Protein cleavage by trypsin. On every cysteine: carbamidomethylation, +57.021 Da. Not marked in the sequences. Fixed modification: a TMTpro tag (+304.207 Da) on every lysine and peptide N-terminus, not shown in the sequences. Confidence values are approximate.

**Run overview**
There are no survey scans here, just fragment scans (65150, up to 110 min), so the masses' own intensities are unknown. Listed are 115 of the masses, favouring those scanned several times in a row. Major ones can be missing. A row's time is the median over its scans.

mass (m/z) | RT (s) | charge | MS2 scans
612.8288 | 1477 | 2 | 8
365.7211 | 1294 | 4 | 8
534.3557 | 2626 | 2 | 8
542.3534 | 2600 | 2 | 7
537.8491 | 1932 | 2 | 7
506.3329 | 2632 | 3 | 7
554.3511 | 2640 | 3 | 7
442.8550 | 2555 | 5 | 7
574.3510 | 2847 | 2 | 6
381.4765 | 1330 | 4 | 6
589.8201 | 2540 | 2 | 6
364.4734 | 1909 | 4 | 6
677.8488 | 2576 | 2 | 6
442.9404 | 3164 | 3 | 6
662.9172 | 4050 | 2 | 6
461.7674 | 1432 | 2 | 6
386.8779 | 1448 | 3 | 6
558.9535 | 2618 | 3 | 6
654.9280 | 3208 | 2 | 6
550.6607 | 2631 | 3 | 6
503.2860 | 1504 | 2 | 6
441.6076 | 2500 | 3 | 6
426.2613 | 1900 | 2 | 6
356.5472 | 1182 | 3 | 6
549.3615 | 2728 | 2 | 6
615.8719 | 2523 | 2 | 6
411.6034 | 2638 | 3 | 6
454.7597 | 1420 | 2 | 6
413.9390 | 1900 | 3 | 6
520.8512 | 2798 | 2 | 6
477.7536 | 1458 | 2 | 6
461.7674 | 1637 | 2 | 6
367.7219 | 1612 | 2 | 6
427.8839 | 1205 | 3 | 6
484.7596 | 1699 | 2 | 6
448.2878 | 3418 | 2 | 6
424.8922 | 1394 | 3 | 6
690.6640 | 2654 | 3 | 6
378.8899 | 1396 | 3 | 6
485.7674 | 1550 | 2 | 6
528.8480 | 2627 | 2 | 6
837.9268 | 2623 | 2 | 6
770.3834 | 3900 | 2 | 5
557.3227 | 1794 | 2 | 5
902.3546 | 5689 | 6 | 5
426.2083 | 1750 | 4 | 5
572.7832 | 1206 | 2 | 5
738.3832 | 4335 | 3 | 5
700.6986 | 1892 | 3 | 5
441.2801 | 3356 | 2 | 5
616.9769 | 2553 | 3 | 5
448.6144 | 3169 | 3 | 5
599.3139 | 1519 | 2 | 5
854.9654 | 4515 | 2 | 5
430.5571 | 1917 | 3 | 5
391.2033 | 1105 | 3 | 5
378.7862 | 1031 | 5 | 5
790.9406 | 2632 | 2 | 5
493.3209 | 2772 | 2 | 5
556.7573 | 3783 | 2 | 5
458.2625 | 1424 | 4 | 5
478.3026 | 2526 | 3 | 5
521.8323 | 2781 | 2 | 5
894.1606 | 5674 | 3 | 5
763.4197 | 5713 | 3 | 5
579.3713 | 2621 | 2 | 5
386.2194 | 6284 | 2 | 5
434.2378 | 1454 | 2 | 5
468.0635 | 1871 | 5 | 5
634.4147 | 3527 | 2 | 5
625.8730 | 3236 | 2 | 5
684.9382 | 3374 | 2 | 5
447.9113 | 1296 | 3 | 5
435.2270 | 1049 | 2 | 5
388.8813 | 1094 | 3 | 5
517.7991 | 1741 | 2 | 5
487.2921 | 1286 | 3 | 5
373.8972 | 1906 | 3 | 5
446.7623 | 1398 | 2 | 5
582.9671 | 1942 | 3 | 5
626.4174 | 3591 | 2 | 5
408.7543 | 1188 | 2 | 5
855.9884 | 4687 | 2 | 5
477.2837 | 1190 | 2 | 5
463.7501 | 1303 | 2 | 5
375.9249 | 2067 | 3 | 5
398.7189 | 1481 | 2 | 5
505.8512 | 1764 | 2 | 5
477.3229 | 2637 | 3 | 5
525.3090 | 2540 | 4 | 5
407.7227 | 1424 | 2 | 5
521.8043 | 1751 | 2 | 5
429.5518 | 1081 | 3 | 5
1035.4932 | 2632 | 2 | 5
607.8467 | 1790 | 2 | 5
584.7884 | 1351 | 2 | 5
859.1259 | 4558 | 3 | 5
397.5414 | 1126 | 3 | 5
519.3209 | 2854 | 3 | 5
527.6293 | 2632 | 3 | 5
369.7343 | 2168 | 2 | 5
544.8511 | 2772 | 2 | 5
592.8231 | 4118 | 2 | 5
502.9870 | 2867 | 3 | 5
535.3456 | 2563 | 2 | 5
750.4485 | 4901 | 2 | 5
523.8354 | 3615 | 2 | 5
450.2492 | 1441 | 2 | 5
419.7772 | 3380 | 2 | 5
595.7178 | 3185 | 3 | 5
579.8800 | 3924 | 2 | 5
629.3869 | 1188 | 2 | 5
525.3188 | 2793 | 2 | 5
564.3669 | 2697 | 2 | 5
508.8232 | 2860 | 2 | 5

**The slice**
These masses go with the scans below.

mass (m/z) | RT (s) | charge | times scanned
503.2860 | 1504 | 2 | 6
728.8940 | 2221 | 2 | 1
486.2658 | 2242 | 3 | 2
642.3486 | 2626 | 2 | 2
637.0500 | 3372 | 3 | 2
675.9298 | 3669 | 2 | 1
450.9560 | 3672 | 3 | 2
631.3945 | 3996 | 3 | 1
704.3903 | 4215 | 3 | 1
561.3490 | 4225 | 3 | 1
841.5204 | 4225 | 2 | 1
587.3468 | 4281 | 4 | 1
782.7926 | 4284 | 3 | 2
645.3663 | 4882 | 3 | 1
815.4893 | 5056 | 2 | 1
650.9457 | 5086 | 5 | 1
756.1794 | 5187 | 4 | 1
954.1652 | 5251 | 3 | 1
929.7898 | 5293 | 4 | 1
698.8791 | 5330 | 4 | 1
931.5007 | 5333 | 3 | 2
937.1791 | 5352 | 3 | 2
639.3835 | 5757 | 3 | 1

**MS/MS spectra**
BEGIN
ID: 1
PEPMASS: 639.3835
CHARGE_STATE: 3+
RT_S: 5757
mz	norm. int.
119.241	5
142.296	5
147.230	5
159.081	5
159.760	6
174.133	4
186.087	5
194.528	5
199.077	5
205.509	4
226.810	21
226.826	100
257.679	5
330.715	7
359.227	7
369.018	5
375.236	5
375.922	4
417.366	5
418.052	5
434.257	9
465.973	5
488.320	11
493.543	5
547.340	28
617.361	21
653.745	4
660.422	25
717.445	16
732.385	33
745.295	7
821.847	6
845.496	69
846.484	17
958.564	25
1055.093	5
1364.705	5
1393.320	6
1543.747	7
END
Fragment assignments:
- 375.236: y3 +VTR
- 488.320: y4 +I
- 617.361: y5 +E
- 732.385: y6 +D
- 958.564: y8 +LL
- 434.257: b1 +E
- 547.340: b2 +L
- 660.422: b3 +L
- 717.445: b4 +G
- 845.496: b5 +Q
- 186.087: GQ internal
Best hit: ELLGQLLLDEIVTR
How sure: very high, 99%
Next best: nothing close

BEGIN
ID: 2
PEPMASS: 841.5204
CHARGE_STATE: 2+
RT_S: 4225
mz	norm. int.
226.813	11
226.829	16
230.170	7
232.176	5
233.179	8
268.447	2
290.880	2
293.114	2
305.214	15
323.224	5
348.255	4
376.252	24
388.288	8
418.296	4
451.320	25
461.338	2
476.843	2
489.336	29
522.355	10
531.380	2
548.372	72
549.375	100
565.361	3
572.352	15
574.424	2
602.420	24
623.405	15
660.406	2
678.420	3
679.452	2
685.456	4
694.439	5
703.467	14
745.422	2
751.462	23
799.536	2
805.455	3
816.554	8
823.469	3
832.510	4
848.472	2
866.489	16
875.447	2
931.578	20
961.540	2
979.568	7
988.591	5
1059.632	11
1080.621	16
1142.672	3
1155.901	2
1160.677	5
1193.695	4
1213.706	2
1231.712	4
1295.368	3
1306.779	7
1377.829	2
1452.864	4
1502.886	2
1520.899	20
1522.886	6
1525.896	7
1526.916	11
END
Fragment assignments:
- 451.320: y1 +K
- 522.355: y2 +A
- 623.405: y3 +T
- 694.439: y4 +A
- 751.462: y5 +G
- 866.489: y6 +D
- 979.568: y7 +I
- 1080.621: y8 +T
- 1193.695: y9 +I
- 1306.779: y10 +L
- 376.252: b1 +A
- 489.336: b2 +L
- 602.420: b3 +I
- 703.467: b4 +T
- 816.554: b5 +I
- 931.578: b6 +D
- 988.591: b7 +G
- 1059.632: b8 +A
- 1160.677: b9 +T
- 1231.712: b10 +A
- 848.472: y6-H2O
- 685.456: b4-H2O
- 1142.672: b9-H2O
- 1213.706: b10-H2O
- 348.255: a1
- 461.338: a2
- 574.424: a3
- 832.510: precursor-H2O(2+)
- 305.214: tag ion
Best hit: ALITIDGATAK
How sure: very high, 99%
Next best: nothing close

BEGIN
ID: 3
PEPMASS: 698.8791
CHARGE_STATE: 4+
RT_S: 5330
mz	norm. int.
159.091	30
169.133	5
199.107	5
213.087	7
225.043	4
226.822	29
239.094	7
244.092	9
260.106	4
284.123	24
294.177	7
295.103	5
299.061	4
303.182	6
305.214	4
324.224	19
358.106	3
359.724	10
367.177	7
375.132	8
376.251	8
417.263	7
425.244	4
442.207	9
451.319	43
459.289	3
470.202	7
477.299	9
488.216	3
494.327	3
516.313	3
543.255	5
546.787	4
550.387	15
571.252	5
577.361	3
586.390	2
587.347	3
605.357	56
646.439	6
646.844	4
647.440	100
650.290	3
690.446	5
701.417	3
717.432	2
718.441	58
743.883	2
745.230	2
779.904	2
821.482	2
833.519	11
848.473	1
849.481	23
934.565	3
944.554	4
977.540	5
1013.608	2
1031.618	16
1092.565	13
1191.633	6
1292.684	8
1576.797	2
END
Fragment assignments:
- 451.319: y1 +K
- 550.387: y2 +V
- 647.440: y3 +P
- 324.224: y3(2+)
- 833.519: y4 +W
- 417.263: y4(2+)
- 934.565: y5 +T
- 1031.618: y6 +P
- 516.313: y6(2+)
- 376.251: b1 +A
- 477.299: b2 +T
- 605.357: b3 +Q
- 718.441: b4 +L
- 849.481: b5 +M
- 977.540: b6 +Q
- 1092.565: b7 +D
- 1191.633: b8 +V
- 1292.684: b9 +T
- 1013.608: y6-H2O
- 459.289: b2-H2O
- 587.347: b3-H2O
- 701.417: b4-NH3
- 577.361: a3
- 690.446: a4
- 821.482: a5
- 199.107: TP internal
- 213.087: PD internal
- 244.092: QD internal
- 260.106: MQ internal
- 284.123: PDA internal
- 375.132: MQD internal
- 470.202: PDAW internal
- 488.216: LMQD internal
- 159.091: imm W
- 305.214: tag ion
Best hit: ATQLMQDVTPDAWPTWPVK
How sure: very high, 99%
Next best: nothing close

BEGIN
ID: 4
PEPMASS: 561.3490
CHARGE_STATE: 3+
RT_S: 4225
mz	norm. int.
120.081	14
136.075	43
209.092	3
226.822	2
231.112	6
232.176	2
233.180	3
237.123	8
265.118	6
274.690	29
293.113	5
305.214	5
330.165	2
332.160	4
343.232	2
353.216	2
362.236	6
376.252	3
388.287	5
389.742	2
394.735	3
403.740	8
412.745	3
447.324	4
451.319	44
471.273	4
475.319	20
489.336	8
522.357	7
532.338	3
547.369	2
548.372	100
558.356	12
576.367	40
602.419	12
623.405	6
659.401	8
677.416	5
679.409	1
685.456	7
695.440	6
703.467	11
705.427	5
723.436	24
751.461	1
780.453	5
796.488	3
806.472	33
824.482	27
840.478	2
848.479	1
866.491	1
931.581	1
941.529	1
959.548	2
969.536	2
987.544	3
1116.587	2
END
Same neutral mass as scan 2, in a different charge state and at about the same time. The peaks in common include scan 2's b3, b4, b6, y1, y2, y3, y5 and y6.
Fragment assignments:
- 451.319: y1 +K
- 522.357: y2 +A
- 623.405: y3 +T
- 751.461: y5 +GA
- 866.491: y6 +D
- 376.252: b1 +A
- 489.336: b2 +L
- 602.419: b3 +I
- 703.467: b4 +T
- 931.581: b6 +ID
- 677.416: y4-NH3
- 848.479: y6-H2O
- 685.456: b4-H2O
- 305.214: tag ion
Best hit: ALITIDGATAK
How sure: very high, 99%
Next best: nothing close

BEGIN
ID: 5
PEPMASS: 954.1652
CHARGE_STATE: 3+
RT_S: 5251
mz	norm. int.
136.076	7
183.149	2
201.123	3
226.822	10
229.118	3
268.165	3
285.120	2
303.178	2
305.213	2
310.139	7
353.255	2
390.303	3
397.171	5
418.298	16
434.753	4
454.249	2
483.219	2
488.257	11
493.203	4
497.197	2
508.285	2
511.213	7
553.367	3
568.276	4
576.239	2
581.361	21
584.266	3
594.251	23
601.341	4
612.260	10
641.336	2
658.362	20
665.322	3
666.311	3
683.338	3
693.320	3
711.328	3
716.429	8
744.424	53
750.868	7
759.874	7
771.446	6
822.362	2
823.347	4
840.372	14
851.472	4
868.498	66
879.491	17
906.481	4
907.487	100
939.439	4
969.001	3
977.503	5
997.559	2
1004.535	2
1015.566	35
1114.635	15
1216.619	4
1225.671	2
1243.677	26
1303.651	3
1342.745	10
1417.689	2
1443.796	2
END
Fragment assignments:
- 303.178: y3 +AGR
- 488.257: y5 +GQ
- 601.341: y6 +I
- 658.362: y7 +G
- 771.446: y8 +I
- 868.498: y9 +P
- 434.753: y9(2+)
- 1015.566: y10 +F
- 508.285: y10(2+)
- 1114.635: y11 +V
- 1243.677: y12 +E
- 1342.745: y13 +V
- 1443.796: y14 +T
- 977.503: y19(2+)
- 418.298: b1 +L
- 581.361: b2 +Y
- 744.424: b3 +Y
- 907.487: b4 +Y
- 1004.535: b5 +P
- 1216.619: b7 +PD
- 1303.651: b8 +S
- 1417.689: b9 +N
- 641.336: y7-NH3
- 851.472: y9-NH3
- 1225.671: y12-H2O
- 390.303: a1
- 553.367: a2
- 716.429: a3
- 879.491: a4
- 201.123: TV internal
- 229.118: VE internal
- 268.165: PIG internal
- 310.139: PPD internal
- 397.171: PPDS internal
- 511.213: PPDSN internal
- 612.260: PPDSNT internal
- 136.076: imm Y
- 305.213: tag ion
Best hit: LYYYPPDSNTVEVFPIGIGQAGR
How sure: very high, 99%
Next best: nothing close

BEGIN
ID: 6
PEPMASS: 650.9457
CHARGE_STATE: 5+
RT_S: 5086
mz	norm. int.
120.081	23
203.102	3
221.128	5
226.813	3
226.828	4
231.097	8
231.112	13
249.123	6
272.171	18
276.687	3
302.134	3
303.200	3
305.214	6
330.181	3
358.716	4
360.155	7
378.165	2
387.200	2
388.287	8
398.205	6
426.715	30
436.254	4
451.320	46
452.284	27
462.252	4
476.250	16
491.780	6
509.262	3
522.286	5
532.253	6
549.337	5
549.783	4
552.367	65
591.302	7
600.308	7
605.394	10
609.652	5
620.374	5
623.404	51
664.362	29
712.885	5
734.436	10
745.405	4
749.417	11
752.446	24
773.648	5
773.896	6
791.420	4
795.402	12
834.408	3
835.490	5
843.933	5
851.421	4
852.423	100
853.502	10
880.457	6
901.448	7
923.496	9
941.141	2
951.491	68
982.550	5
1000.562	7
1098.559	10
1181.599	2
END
Fragment assignments:
- 272.171: y2 +PR
- 532.253: y4 +ME
- 712.885: y12(2+)
- 843.933: y14(2+) +FD
- 901.448: y15(2+) +D
- 745.405: y16(3+) +K
- 436.254: b1 +M
- 549.337: b2 +I
- 620.374: b3 +A
- 749.417: b4 +E
- 880.457: b5 +M
- 509.262: b6(2+) +H
- 522.286: b8(3+) +KD
- 609.652: b10(3+) +FD
- 120.081: imm F
- 305.214: tag ion
Best hit: MIAEMHKDFDALNILRPDMEPR
How sure: high, 90%
Next best: nothing close
Apparently also in the isolation window: FPDMGVFTEATK [z=3] - y1 451.320, y2 552.367, y3 623.404, b3 664.362, y4 752.446, b4 795.402, b5 852.423, b6 951.491, y6 1000.562, b7 1098.559

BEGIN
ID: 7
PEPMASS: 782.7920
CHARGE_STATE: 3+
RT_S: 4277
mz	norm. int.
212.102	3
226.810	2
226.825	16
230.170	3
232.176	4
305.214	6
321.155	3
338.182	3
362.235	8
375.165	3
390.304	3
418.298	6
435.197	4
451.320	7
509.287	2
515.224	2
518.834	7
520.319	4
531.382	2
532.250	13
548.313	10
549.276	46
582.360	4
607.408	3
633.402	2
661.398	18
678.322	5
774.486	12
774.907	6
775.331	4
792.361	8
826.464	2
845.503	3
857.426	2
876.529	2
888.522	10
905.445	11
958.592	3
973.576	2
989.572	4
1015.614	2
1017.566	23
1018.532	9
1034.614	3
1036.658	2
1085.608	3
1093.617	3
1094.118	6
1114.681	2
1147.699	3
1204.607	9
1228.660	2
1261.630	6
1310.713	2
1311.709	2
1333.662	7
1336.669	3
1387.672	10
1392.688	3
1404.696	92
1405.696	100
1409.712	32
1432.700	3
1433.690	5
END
Fragment assignments:
- 451.320: y1 +K
- 582.360: y2 +M
- 1310.713: y8
- 418.298: b1 +I
- 1036.658: b4 +AKD
- 518.834: b4(2+)
- 826.464: b9(2+)
- 390.304: a1
- 305.214: tag ion
- 1311.709: y8 iso1
Best hit: IAKDPEFQNIMK
How sure: high, 90%
Next best: nothing close
Apparently also in the isolation window: GWLLNEPNYR [z=2] - y2 338.182, b2 548.313, y4 549.276, b3 661.398, y5 678.322, b4 774.486, y6 792.361, b5 888.522, y7 905.445, b6 1017.566, y8 1018.532, y9 1204.607, b8 1228.660

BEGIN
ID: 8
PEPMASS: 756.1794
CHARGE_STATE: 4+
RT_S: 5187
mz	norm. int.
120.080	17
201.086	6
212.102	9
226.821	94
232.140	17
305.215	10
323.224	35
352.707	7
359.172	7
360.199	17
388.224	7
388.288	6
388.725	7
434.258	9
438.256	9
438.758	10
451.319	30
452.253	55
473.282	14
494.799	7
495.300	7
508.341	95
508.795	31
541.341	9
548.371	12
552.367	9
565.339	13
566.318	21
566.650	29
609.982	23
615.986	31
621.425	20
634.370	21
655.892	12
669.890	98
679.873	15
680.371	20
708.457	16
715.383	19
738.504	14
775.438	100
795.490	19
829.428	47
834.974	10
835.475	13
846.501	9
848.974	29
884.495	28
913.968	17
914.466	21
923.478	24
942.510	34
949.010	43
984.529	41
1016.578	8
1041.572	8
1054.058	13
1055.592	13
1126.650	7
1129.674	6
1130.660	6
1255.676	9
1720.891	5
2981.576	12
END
Fragment assignments:
- 451.319: y1 +K
- 508.341: y2 +G
- 621.425: y3 +L
- 708.457: y4 +S
- 795.490: y5 +S
- 541.341: b2 +HV
- 352.707: b3(2+) +Y
- 775.438: b4 +A
- 388.224: b4(2+)
- 452.253: b5(2+) +Q
- 1016.578: b6 +I
- 508.795: b6(2+)
- 1129.674: b7 +I
- 565.339: b7(2+)
- 679.873: b9(2+) +ND
- 913.968: b14-H2O(2+)
- 914.466: b14-NH3(2+)
- 305.215: tag ion
- 680.371: b9(2+) iso1
Best hit: HVYAQIINDVDGNTLVAVSSLGK
How sure: very high, 99%
Next best: nothing close

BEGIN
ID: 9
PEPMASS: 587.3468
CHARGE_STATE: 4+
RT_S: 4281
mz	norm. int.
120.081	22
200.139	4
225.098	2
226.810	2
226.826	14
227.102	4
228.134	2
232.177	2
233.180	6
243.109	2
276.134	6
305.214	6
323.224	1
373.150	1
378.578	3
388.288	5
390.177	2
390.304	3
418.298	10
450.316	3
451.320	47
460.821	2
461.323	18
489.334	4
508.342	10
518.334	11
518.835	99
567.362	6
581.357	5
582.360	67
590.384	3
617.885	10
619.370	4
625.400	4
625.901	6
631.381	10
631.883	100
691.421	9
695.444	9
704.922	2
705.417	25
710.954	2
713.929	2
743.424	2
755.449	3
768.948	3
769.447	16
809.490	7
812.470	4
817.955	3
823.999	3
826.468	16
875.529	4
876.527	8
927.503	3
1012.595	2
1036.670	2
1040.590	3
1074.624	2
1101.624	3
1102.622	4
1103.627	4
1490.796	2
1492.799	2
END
Same neutral mass as scan 7, at another charge and at about the same time. Recurring here: scan 7's b1, b4, b4(2+), b9(2+), y1 and y2.
Fragment assignments:
- 451.320: y1 +K
- 582.360: y2 +M
- 695.444: y3 +I
- 809.490: y4 +N
- 418.298: b1 +I
- 489.334: b2 +A
- 461.323: b3(2+) +K
- 1036.670: b4 +D
- 518.835: b4(2+)
- 567.362: b5(2+) +P
- 631.883: b6(2+) +E
- 705.417: b7(2+) +F
- 769.447: b8(2+) +Q
- 826.468: b9(2+) +N
- 817.955: b9-NH3(2+)
- 390.304: a1
- 200.139: NI-CO internal
- 227.102: PE internal
- 228.134: NI internal
- 243.109: QN internal
- 276.134: FQ internal
- 390.177: FQN internal
- 619.370: AKD internal
- 120.081: imm F
- 305.214: tag ion
Best hit: IAKDPEFQNIMK
How sure: very high, 99%
Next best: nothing close

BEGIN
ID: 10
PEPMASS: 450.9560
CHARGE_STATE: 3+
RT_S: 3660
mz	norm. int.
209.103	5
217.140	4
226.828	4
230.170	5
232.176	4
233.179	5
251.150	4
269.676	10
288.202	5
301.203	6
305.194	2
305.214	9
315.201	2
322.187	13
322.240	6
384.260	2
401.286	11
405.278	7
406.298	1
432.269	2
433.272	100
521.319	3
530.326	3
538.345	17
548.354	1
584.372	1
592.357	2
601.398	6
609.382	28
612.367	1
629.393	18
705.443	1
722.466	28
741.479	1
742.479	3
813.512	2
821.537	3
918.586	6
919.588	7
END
Fragment assignments:
- 288.202: y2 +IR
- 401.286: y3 +L
- 538.345: y4 +H
- 269.676: y4(2+)
- 609.382: y5 +A
- 305.194: y5(2+)
- 722.466: y6 +I
- 821.537: y7 +V
- 918.586: y8 +P
- 433.272: b1 +Q
- 530.326: b2 +P
- 629.393: b3 +V
- 742.479: b4 +I
- 813.512: b5 +A
- 384.260: y3-NH3
- 521.319: y4-NH3
- 592.357: y5-NH3
- 705.443: y6-NH3
- 612.367: b3-NH3
- 405.278: a1
- 601.398: a3
- 209.103: AH internal
- 251.150: HL internal
- 322.187: IAH internal
- 305.214: tag ion
Best hit: QPVIAHLIR
How sure: very high, 99%
Next best: nothing close

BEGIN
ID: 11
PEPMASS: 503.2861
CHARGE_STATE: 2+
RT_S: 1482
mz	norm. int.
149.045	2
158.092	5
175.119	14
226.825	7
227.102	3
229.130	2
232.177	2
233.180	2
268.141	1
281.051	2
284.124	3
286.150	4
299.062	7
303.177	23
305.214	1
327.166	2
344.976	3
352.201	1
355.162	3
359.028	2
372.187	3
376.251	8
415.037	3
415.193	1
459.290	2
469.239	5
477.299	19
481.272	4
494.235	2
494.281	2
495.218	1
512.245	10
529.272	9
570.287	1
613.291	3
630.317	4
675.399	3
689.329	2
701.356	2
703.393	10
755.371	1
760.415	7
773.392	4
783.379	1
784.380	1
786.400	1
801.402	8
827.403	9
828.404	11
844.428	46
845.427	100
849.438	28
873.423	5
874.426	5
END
Fragment assignments:
- 175.119: y1 +R
- 303.177: y3 +GA
- 529.272: y5 +PE
- 630.317: y6 +T
- 376.251: b1 +A
- 477.299: b2 +T
- 703.393: b4 +PE
- 760.415: b5 +G
- 158.092: y1-NH3
- 229.130: y2-NH3
- 286.150: y3-NH3
- 415.193: y4-NH3
- 512.245: y5-NH3
- 613.291: y6-NH3
- 459.290: b2-H2O
- 675.399: a4
- 494.281: precursor-H2O(2+)
- 284.124: PEG internal
- 355.162: PEGA internal
- 305.214: tag ion
Best hit: ATPEGAR
How sure: very high, 98%
Next best: nothing close

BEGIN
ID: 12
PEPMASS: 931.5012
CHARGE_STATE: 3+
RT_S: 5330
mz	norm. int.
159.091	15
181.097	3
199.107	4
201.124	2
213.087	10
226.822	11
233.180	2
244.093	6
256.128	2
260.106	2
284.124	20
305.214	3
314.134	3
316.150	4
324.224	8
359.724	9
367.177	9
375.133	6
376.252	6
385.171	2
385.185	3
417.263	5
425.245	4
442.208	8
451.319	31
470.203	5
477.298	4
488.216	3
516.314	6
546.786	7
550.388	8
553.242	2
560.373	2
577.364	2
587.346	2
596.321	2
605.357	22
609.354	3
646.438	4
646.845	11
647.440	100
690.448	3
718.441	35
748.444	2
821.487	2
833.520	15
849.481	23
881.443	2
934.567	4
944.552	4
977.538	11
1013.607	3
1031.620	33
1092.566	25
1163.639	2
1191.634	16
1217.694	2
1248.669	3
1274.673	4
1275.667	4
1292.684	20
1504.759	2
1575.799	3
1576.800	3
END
Same neutral mass as scan 3, at another charge and at about the same time. Recurring here: that scan's y2, y3, y3(2+), y4, y4(2+), y5, y6 and y6(2+).
Fragment assignments:
- 451.319: y1 +K
- 550.388: y2 +V
- 647.440: y3 +P
- 324.224: y3(2+)
- 833.520: y4 +W
- 417.263: y4(2+)
- 934.567: y5 +T
- 1031.620: y6 +P
- 516.314: y6(2+)
- 1217.694: y7 +W
- 609.354: y7(2+)
- 376.252: b1 +A
- 477.298: b2 +T
- 605.357: b3 +Q
- 718.441: b4 +L
- 849.481: b5 +M
- 977.538: b6 +Q
- 1092.566: b7 +D
- 1191.634: b8 +V
- 1292.684: b9 +T
- 1504.759: b11 +PD
- 1575.799: b12 +A
- 1013.607: y6-H2O
- 587.346: b3-H2O
- 1274.673: b9-H2O
- 1275.667: b9-NH3
- 577.364: a3
- 690.448: a4
- 821.487: a5
- 1163.639: a8
- 181.097: TP-H2O internal
- 199.107: TP internal
- 201.124: VT internal
- 213.087: PD internal
- 244.093: QD internal
- 260.106: MQ internal
- 284.124: PDA internal
- 314.134: TPD internal
- 316.150: DVT internal
- 367.177: WPT-H2O internal
- 375.133: MQD internal
- 385.171: TPDA internal
- 385.185: WPT internal
- 470.203: PDAW internal
- 488.216: LMQD internal
- 159.091: imm W
- 305.214: tag ion
- 1576.800: b12 iso1
Best hit: ATQLMQDVTPDAWPTWPVK
How sure: very high, 99%
Next best: nothing close

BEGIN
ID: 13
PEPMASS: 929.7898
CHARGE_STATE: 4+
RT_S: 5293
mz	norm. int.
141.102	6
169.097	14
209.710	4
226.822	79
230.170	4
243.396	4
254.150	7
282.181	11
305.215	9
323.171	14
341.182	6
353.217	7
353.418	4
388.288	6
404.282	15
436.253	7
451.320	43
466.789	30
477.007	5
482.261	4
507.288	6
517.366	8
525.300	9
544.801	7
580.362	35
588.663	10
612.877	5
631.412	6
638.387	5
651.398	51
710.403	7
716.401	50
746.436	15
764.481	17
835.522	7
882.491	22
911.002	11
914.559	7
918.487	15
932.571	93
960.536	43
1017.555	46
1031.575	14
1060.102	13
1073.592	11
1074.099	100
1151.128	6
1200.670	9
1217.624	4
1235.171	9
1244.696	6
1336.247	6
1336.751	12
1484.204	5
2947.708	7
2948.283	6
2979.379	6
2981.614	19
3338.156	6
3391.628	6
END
Fragment assignments:
- 451.320: y1 +K
- 580.362: y2 +E
- 651.398: y3 +A
- 764.481: y4 +L
- 835.522: y5 +A
- 932.571: y6 +P
- 466.789: y6(2+)
- 404.282: b1 +V
- 517.366: b2 +L
- 631.412: b3 +N
- 746.436: b4 +N[Deamidated]
- 918.487: b6 +GD
- 1031.575: b7 +L
- 1217.624: b9 +GE
- 882.491: b11(2+) +NK
- 911.002: b12(2+) +G
- 960.536: b13(2+) +V
- 1017.555: b14(2+) +N
- 1074.099: b15(2+) +L
- 1151.128: b17(2+) +PG
- 1200.670: b18(2+) +V
- 1336.247: b21(2+) +SIA
- 914.559: y6-H2O
- 1235.171: b19-H2O(2+)
- 141.102: PA-CO internal
- 169.097: PA internal
- 254.150: PGV internal
- 282.181: ALP internal
- 341.182: PGVS internal
- 353.217: ALPA internal
- 482.261: PALAE internal
- 525.300: PGVSIA internal
- 305.215: tag ion
- 1336.751: b21(2+) iso1
Best hit: VLNN[Deamidated]GDLGENKGVNLPGVSIALPALAEK
How sure: very high, 98%
Next best: nothing close

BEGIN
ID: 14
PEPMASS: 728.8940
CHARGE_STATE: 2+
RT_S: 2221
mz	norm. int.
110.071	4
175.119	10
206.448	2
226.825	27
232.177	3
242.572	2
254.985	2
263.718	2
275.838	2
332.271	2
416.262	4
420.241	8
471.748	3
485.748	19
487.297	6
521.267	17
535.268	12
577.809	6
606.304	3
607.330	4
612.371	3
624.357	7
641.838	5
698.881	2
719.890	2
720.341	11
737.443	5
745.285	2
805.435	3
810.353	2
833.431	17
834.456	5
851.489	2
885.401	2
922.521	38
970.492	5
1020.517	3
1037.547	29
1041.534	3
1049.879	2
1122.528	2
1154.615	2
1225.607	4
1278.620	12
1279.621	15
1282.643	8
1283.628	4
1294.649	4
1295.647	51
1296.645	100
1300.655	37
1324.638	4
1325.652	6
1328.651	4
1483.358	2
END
Fragment assignments:
- 175.119: y1 +R
- 416.262: y3 +IQ
- 487.297: y4 +A
- 624.357: y5 +H
- 737.443: y6 +I
- 851.489: y7 +N
- 922.521: y8 +A
- 1037.547: y9 +D
- 420.241: b1 +D
- 535.268: b2 +D
- 606.304: b3 +A
- 720.341: b4 +N
- 833.431: b5 +I
- 970.492: b6 +H
- 485.748: b6(2+)
- 1041.534: b7 +A
- 521.267: b7(2+)
- 1154.615: b8 +I
- 577.809: b8(2+)
- 641.838: b9(2+) +Q
- 607.330: y5-NH3
- 834.456: y7-NH3
- 1020.517: y9-NH3
- 805.435: a5
- 719.890: precursor-H2O(2+)
- 110.071: imm H
Best hit: DDANIHAIQR
How sure: very high, 99%
Next best: nothing close

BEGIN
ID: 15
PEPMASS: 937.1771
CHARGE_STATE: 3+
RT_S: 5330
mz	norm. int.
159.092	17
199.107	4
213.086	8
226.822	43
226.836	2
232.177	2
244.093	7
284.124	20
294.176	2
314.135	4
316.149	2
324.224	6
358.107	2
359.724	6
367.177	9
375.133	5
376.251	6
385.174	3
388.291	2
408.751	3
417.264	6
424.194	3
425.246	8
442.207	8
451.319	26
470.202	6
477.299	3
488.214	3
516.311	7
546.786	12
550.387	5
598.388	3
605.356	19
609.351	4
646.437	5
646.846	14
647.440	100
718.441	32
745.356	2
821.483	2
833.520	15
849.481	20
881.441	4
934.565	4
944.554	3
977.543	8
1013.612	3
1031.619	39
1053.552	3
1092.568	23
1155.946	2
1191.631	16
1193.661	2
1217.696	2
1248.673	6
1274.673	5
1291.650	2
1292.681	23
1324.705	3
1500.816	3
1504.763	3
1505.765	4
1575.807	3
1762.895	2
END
Fragment assignments:
- 451.319: y1 +K
- 550.387: y2 +V
- 647.440: y3 +P
- 324.224: y3(2+)
- 833.520: y4 +W
- 417.264: y4(2+)
- 934.565: y5 +T
- 1031.619: y6 +P
- 516.311: y6(2+)
- 376.251: b1 +A
- 477.299: b2 +T
- 605.356: b3 +Q
- 718.441: b4 +L
- 849.481: b5 +M
- 977.543: b6 +Q
- 1092.568: b7 +D
- 1191.631: b8 +V
- 1292.681: b9 +T
- 1504.763: b11 +PD
- 1575.807: b12 +A
- 408.751: y4-NH3(2+)
- 1013.612: y6-H2O
- 1274.673: b9-H2O
- 821.483: a5
- 199.107: TP internal
- 213.086: PD internal
- 244.093: QD internal
- 284.124: PDA internal
- 314.135: TPD internal
- 316.149: DVT internal
- 375.133: MQD internal
- 385.174: TPDA internal
- 488.214: LMQD internal
- 159.092: imm W
- 1505.765: b11 iso1
Best hit: ATQLMQDVTPDAW[Oxidation]PTWPVK at M+1
How sure: moderate, 75%
Next best: ATQLMQDVTP[Oxidation]DAWPTWPVK at M+1 - very low, 15%
Same sequence; the site is what is uncertain.

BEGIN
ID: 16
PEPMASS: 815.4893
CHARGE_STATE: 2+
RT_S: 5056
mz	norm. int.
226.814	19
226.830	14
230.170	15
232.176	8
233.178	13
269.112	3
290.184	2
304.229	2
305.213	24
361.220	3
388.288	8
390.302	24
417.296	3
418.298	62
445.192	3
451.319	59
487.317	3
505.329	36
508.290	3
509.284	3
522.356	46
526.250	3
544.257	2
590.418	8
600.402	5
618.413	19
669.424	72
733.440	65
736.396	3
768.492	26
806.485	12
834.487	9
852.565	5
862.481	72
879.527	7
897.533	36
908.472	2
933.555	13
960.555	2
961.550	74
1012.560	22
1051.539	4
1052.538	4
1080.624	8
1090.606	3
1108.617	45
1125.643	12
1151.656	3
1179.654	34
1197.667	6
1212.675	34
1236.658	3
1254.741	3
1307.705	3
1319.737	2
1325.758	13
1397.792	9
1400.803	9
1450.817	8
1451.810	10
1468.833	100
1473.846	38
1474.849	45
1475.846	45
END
Fragment assignments:
- 451.319: y1 +K
- 522.356: y2 +A
- 669.424: y3 +F
- 768.492: y4 +V
- 897.533: y5 +E
- 1012.560: y6 +D
- 1125.643: y7 +L
- 1212.675: y8 +S
- 418.298: b1 +L
- 505.329: b2 +S
- 618.413: b3 +L
- 733.440: b4 +D
- 862.481: b5 +E
- 961.550: b6 +V
- 1108.617: b7 +F
- 1179.654: b8 +A
- 879.527: y5-H2O
- 487.317: b2-H2O
- 600.402: b3-H2O
- 1090.606: b7-H2O
- 390.302: a1
- 590.418: a3
- 834.487: a5
- 933.555: a6
- 1080.624: a7
- 1151.656: a8
- 806.485: precursor-H2O(2+)
- 445.192: SLDE internal
- 305.213: tag ion
Best hit: LSLDEVFAK
How sure: very high, 99%
Next best: nothing close

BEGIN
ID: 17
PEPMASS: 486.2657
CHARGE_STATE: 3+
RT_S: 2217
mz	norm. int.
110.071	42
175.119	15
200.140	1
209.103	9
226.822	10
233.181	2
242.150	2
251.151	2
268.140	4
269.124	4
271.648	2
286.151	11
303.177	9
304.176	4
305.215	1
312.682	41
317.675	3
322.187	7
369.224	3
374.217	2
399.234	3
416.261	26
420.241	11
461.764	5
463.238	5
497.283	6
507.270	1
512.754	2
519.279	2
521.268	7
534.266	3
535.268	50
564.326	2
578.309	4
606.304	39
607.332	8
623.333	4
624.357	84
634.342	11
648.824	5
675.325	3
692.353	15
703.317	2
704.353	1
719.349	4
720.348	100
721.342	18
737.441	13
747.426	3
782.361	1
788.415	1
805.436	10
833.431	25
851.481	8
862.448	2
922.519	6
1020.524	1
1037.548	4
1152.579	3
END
Same neutral mass as scan 14, in a different charge state and at about the same time. Shared peaks include scan 14's b7(2+), y1, y3, y5, y6, y7, y8 and y9.
Fragment assignments:
- 175.119: y1 +R
- 303.177: y2 +Q
- 416.261: y3 +I
- 624.357: y5 +HA
- 312.682: y5(2+)
- 737.441: y6 +I
- 369.224: y6(2+)
- 851.481: y7 +N
- 922.519: y8 +A
- 461.764: y8(2+)
- 1037.548: y9 +D
- 519.279: y9(2+)
- 420.241: b1 +D
- 535.268: b2 +D
- 606.304: b3 +A
- 720.348: b4 +N
- 833.431: b5 +I
- 521.268: b7(2+) +HA
- 286.151: y2-NH3
- 399.234: y3-NH3
- 607.332: y5-NH3
- 1020.524: y9-NH3
- 703.317: b4-NH3
- 512.754: b7-NH3(2+)
- 507.270: a2
- 578.309: a3
- 692.353: a4
- 805.436: a5
- 209.103: HA internal
- 242.150: IQ internal
- 251.151: IH internal
- 322.187: IHA internal
- 110.071: imm H
- 305.215: tag ion
Best hit: DDANIHAIQR
How sure: very high, 99%
Next best: nothing close

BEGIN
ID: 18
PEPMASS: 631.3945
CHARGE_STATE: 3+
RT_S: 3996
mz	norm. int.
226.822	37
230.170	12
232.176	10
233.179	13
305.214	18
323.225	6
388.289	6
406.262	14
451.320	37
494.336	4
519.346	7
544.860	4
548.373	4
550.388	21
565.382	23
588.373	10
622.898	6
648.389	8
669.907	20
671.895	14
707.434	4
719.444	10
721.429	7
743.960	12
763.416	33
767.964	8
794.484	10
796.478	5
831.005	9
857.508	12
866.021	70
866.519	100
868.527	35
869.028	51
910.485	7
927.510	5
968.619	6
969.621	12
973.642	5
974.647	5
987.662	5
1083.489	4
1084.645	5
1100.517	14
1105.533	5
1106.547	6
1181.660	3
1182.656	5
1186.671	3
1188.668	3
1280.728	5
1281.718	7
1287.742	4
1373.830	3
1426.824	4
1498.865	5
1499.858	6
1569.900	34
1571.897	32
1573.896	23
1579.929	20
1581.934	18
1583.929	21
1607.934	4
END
Fragment assignments:
- 451.320: y1 +K
- 550.388: y2 +V
- 565.382: y4(2+) +FK
- 622.898: y5(2+) +D
- 1373.830: y6 +E
- 743.960: y7(2+) +L
- 406.262: b1 +T
- 519.346: b2 +L
- 648.389: b3 +E
- 763.416: b4 +D
- 910.485: b5 +F
- 671.895: b6(2+) +K
- 721.429: b7(2+) +V
- 305.214: tag ion
Best hit: TLEDFKVK
How sure: very high, 99%
Next best: nothing close

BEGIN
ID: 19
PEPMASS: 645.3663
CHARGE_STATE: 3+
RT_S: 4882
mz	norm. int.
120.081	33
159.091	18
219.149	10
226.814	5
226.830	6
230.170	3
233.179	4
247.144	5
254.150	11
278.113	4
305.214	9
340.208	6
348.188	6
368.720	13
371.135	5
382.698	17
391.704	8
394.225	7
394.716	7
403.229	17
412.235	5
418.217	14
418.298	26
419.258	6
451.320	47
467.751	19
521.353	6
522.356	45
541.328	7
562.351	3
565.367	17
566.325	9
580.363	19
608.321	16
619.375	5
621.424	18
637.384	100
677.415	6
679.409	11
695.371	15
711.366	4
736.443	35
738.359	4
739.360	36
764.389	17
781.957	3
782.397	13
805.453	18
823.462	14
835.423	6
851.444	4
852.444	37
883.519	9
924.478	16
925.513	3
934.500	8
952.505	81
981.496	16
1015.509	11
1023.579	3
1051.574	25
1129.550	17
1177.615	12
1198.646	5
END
Fragment assignments:
- 451.320: y1 +K
- 580.363: y2 +E
- 637.384: y3 +G
- 883.519: y5 +FV
- 418.298: b1 +L
- 565.367: b2 +F
- 679.409: b3 +N
- 823.462: b5 +GS
- 952.505: b6 +E
- 1051.574: b7 +V
- 1198.646: b8 +F
- 562.351: y2-H2O
- 619.375: y3-H2O
- 805.453: b5-H2O
- 934.500: b6-H2O
- 1023.579: a7
- 219.149: VF-CO internal
- 247.144: VF internal
- 120.081: imm F
- 305.214: tag ion
Best hit: LFNGSEVFVGEK
How sure: very high, 99%
Next best: nothing close
Apparently also in the isolation window: SSEMLYNWVAK [z=3] - y2 522.356, b3 608.321, y3 621.424, b4 739.360, b5 852.444, b6 1015.509, b7 1129.550

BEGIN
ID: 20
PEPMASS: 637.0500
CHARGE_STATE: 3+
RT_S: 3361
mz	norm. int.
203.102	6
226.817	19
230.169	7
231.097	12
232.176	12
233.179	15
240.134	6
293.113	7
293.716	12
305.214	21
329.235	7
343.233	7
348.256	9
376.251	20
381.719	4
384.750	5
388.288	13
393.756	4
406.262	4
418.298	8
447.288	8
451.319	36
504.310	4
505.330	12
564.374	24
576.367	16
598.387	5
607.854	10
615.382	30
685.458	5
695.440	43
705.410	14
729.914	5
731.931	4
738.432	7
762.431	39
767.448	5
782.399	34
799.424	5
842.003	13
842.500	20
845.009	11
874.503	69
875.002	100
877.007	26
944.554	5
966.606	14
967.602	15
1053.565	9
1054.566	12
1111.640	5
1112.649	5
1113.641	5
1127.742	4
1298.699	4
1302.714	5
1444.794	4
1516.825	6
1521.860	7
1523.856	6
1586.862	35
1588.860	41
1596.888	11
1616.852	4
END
Fragment assignments:
- 451.319: y1 +K
- 598.387: y2 +F
- 695.440: y3 +P
- 1127.742: y4 +K
- 564.374: y4(2+)
- 731.931: y7(2+) +GYD
- 767.448: y8(2+) +A
- 376.251: b1 +A
- 447.288: b2 +A
- 504.310: b3 +G
- 782.399: b5 +YD
- 607.854: b6(2+) +K
- 729.914: b8(2+) +PF
- 348.256: a1
- 305.214: tag ion
Best hit: AAGYDKPFK
How sure: very high, 99%
Next best: nothing close

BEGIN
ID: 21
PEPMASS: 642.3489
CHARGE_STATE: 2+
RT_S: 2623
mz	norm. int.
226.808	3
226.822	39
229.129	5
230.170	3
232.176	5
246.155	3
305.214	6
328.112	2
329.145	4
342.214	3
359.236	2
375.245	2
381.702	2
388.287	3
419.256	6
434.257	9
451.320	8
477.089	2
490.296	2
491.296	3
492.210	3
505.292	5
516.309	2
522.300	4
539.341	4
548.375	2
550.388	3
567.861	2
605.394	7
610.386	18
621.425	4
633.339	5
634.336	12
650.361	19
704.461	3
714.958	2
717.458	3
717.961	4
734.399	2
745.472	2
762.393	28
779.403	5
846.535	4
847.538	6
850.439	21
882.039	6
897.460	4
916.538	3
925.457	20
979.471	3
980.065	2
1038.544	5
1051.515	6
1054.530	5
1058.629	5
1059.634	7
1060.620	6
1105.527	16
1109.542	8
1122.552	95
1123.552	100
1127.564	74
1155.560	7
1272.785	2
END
Fragment assignments:
- 246.155: y2 +AR
- 359.236: y3 +I
- 522.300: y4 +Y
- 650.361: y5 +Q
- 779.403: y6 +E
- 850.439: y7 +A
- 434.257: b1 +E
- 505.292: b2 +A
- 634.336: b3 +E
- 762.393: b4 +Q
- 925.457: b5 +Y
- 1038.544: b6 +I
- 229.129: y2-NH3
- 342.214: y3-NH3
- 734.399: a4
- 897.460: a5
- 633.339: precursor-H2O(2+)
- 329.145: AEQ internal
- 492.210: AEQY internal
- 305.214: tag ion
Best hit: EAEQYIAR
How sure: very high, 99%
Next best: nothing close

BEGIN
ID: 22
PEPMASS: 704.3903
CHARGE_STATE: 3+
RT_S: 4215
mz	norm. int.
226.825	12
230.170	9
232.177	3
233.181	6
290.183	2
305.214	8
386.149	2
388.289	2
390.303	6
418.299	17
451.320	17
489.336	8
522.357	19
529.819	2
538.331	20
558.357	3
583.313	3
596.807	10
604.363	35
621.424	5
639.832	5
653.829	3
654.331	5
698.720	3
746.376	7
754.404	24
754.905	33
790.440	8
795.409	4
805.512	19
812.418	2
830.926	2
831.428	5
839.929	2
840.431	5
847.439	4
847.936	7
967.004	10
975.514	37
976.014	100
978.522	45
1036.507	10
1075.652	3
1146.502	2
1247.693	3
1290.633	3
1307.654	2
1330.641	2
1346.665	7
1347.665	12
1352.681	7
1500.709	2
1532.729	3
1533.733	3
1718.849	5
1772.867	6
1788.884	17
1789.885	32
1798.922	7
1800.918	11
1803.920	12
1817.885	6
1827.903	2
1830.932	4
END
Fragment assignments:
- 451.320: y1 +K
- 522.357: y2 +A
- 621.424: y3 +V
- 805.512: y5 +PS
- 1075.652: y7 +RN
- 538.331: y7(2+)
- 754.404: y10(2+) +WMD
- 847.439: y12(2+) +AD
- 418.299: b1 +L
- 489.336: b2 +A
- 604.363: b3 +D
- 790.440: b4 +W
- 1036.507: b6 +MD
- 596.807: b7(2+) +R
- 653.829: b8(2+) +N
- 795.409: b11(2+) +PSV
- 830.926: b12(2+) +A
- 529.819: y7-NH3(2+)
- 390.303: a1
- 698.720: precursor-NH3(3+)
- 305.214: tag ion
- 654.331: b8(2+) iso1
- 754.905: y10(2+) iso1
- 847.936: y12(2+) iso1
Best hit: LADWMDRNPSVAK
How sure: very high, 99%
Next best: nothing close

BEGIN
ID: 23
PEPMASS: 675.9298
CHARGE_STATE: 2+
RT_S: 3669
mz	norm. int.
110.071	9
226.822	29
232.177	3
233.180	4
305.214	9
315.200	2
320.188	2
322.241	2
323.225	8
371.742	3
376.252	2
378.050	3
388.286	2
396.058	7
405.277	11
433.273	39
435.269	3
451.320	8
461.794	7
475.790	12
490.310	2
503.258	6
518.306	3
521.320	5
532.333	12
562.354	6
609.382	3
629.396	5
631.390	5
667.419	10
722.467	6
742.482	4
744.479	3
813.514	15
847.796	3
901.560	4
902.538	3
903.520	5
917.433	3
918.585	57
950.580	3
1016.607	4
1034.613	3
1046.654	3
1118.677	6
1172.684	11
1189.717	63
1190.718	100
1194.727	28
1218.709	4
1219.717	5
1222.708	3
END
The same neutral mass as scan 10, in a different charge state and at about the same time. The peaks in common include that scan's b1, b3, b4, b5, y5, y6 and y8.
Fragment assignments:
- 609.382: y5
- 722.467: y6 +I
- 918.585: y8 +PV
- 433.273: b1 +Q
- 629.396: b3 +PV
- 742.482: b4 +I
- 813.514: b5 +A
- 950.580: b6 +H
- 475.790: b6(2+)
- 532.333: b7(2+) +L
- 521.320: y4-NH3
- 901.560: y8-NH3
- 405.277: a1
- 667.419: precursor-NH3(2+)
- 435.269: IAHL internal
- 518.306: PVIAH internal
- 631.390: PVIAHL internal
- 110.071: imm H
- 305.214: tag ion
Best hit: QPVIAHLIR
How sure: very high, 98%
Next best: nothing close

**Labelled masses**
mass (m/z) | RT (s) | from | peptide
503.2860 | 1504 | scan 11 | ATPEGAR
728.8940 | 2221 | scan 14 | DDANIHAIQR
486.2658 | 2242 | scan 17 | DDANIHAIQR
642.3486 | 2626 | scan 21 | EAEQYIAR
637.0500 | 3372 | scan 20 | AAGYDKPFK
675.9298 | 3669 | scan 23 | QPVIAHLIR
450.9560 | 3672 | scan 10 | QPVIAHLIR
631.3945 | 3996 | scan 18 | TLEDFKVK
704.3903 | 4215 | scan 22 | LADWMDRNPSVAK
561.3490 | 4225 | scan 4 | ALITIDGATAK
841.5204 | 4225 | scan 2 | ALITIDGATAK
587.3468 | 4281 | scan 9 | IAKDPEFQNIMK
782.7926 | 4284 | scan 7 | IAKDPEFQNIMK
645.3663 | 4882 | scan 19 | LFNGSEVFVGEK
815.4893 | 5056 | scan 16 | LSLDEVFAK
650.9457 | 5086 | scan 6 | MIAEMHKDFDALNILRPDMEPR
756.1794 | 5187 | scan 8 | HVYAQIINDVDGNTLVAVSSLGK
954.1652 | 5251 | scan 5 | LYYYPPDSNTVEVFPIGIGQAGR
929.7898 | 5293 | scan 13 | VLNN[Deamidated]GDLGENKGVNLPGVSIALPALAEK
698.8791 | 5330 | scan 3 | ATQLMQDVTPDAWPTWPVK
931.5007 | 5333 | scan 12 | ATQLMQDVTPDAWPTWPVK
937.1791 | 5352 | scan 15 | ATQLMQDVTPDAW[Oxidation]PTWPVK at M+1 (site uncertain)
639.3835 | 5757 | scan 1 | ELLGQLLLDEIVTR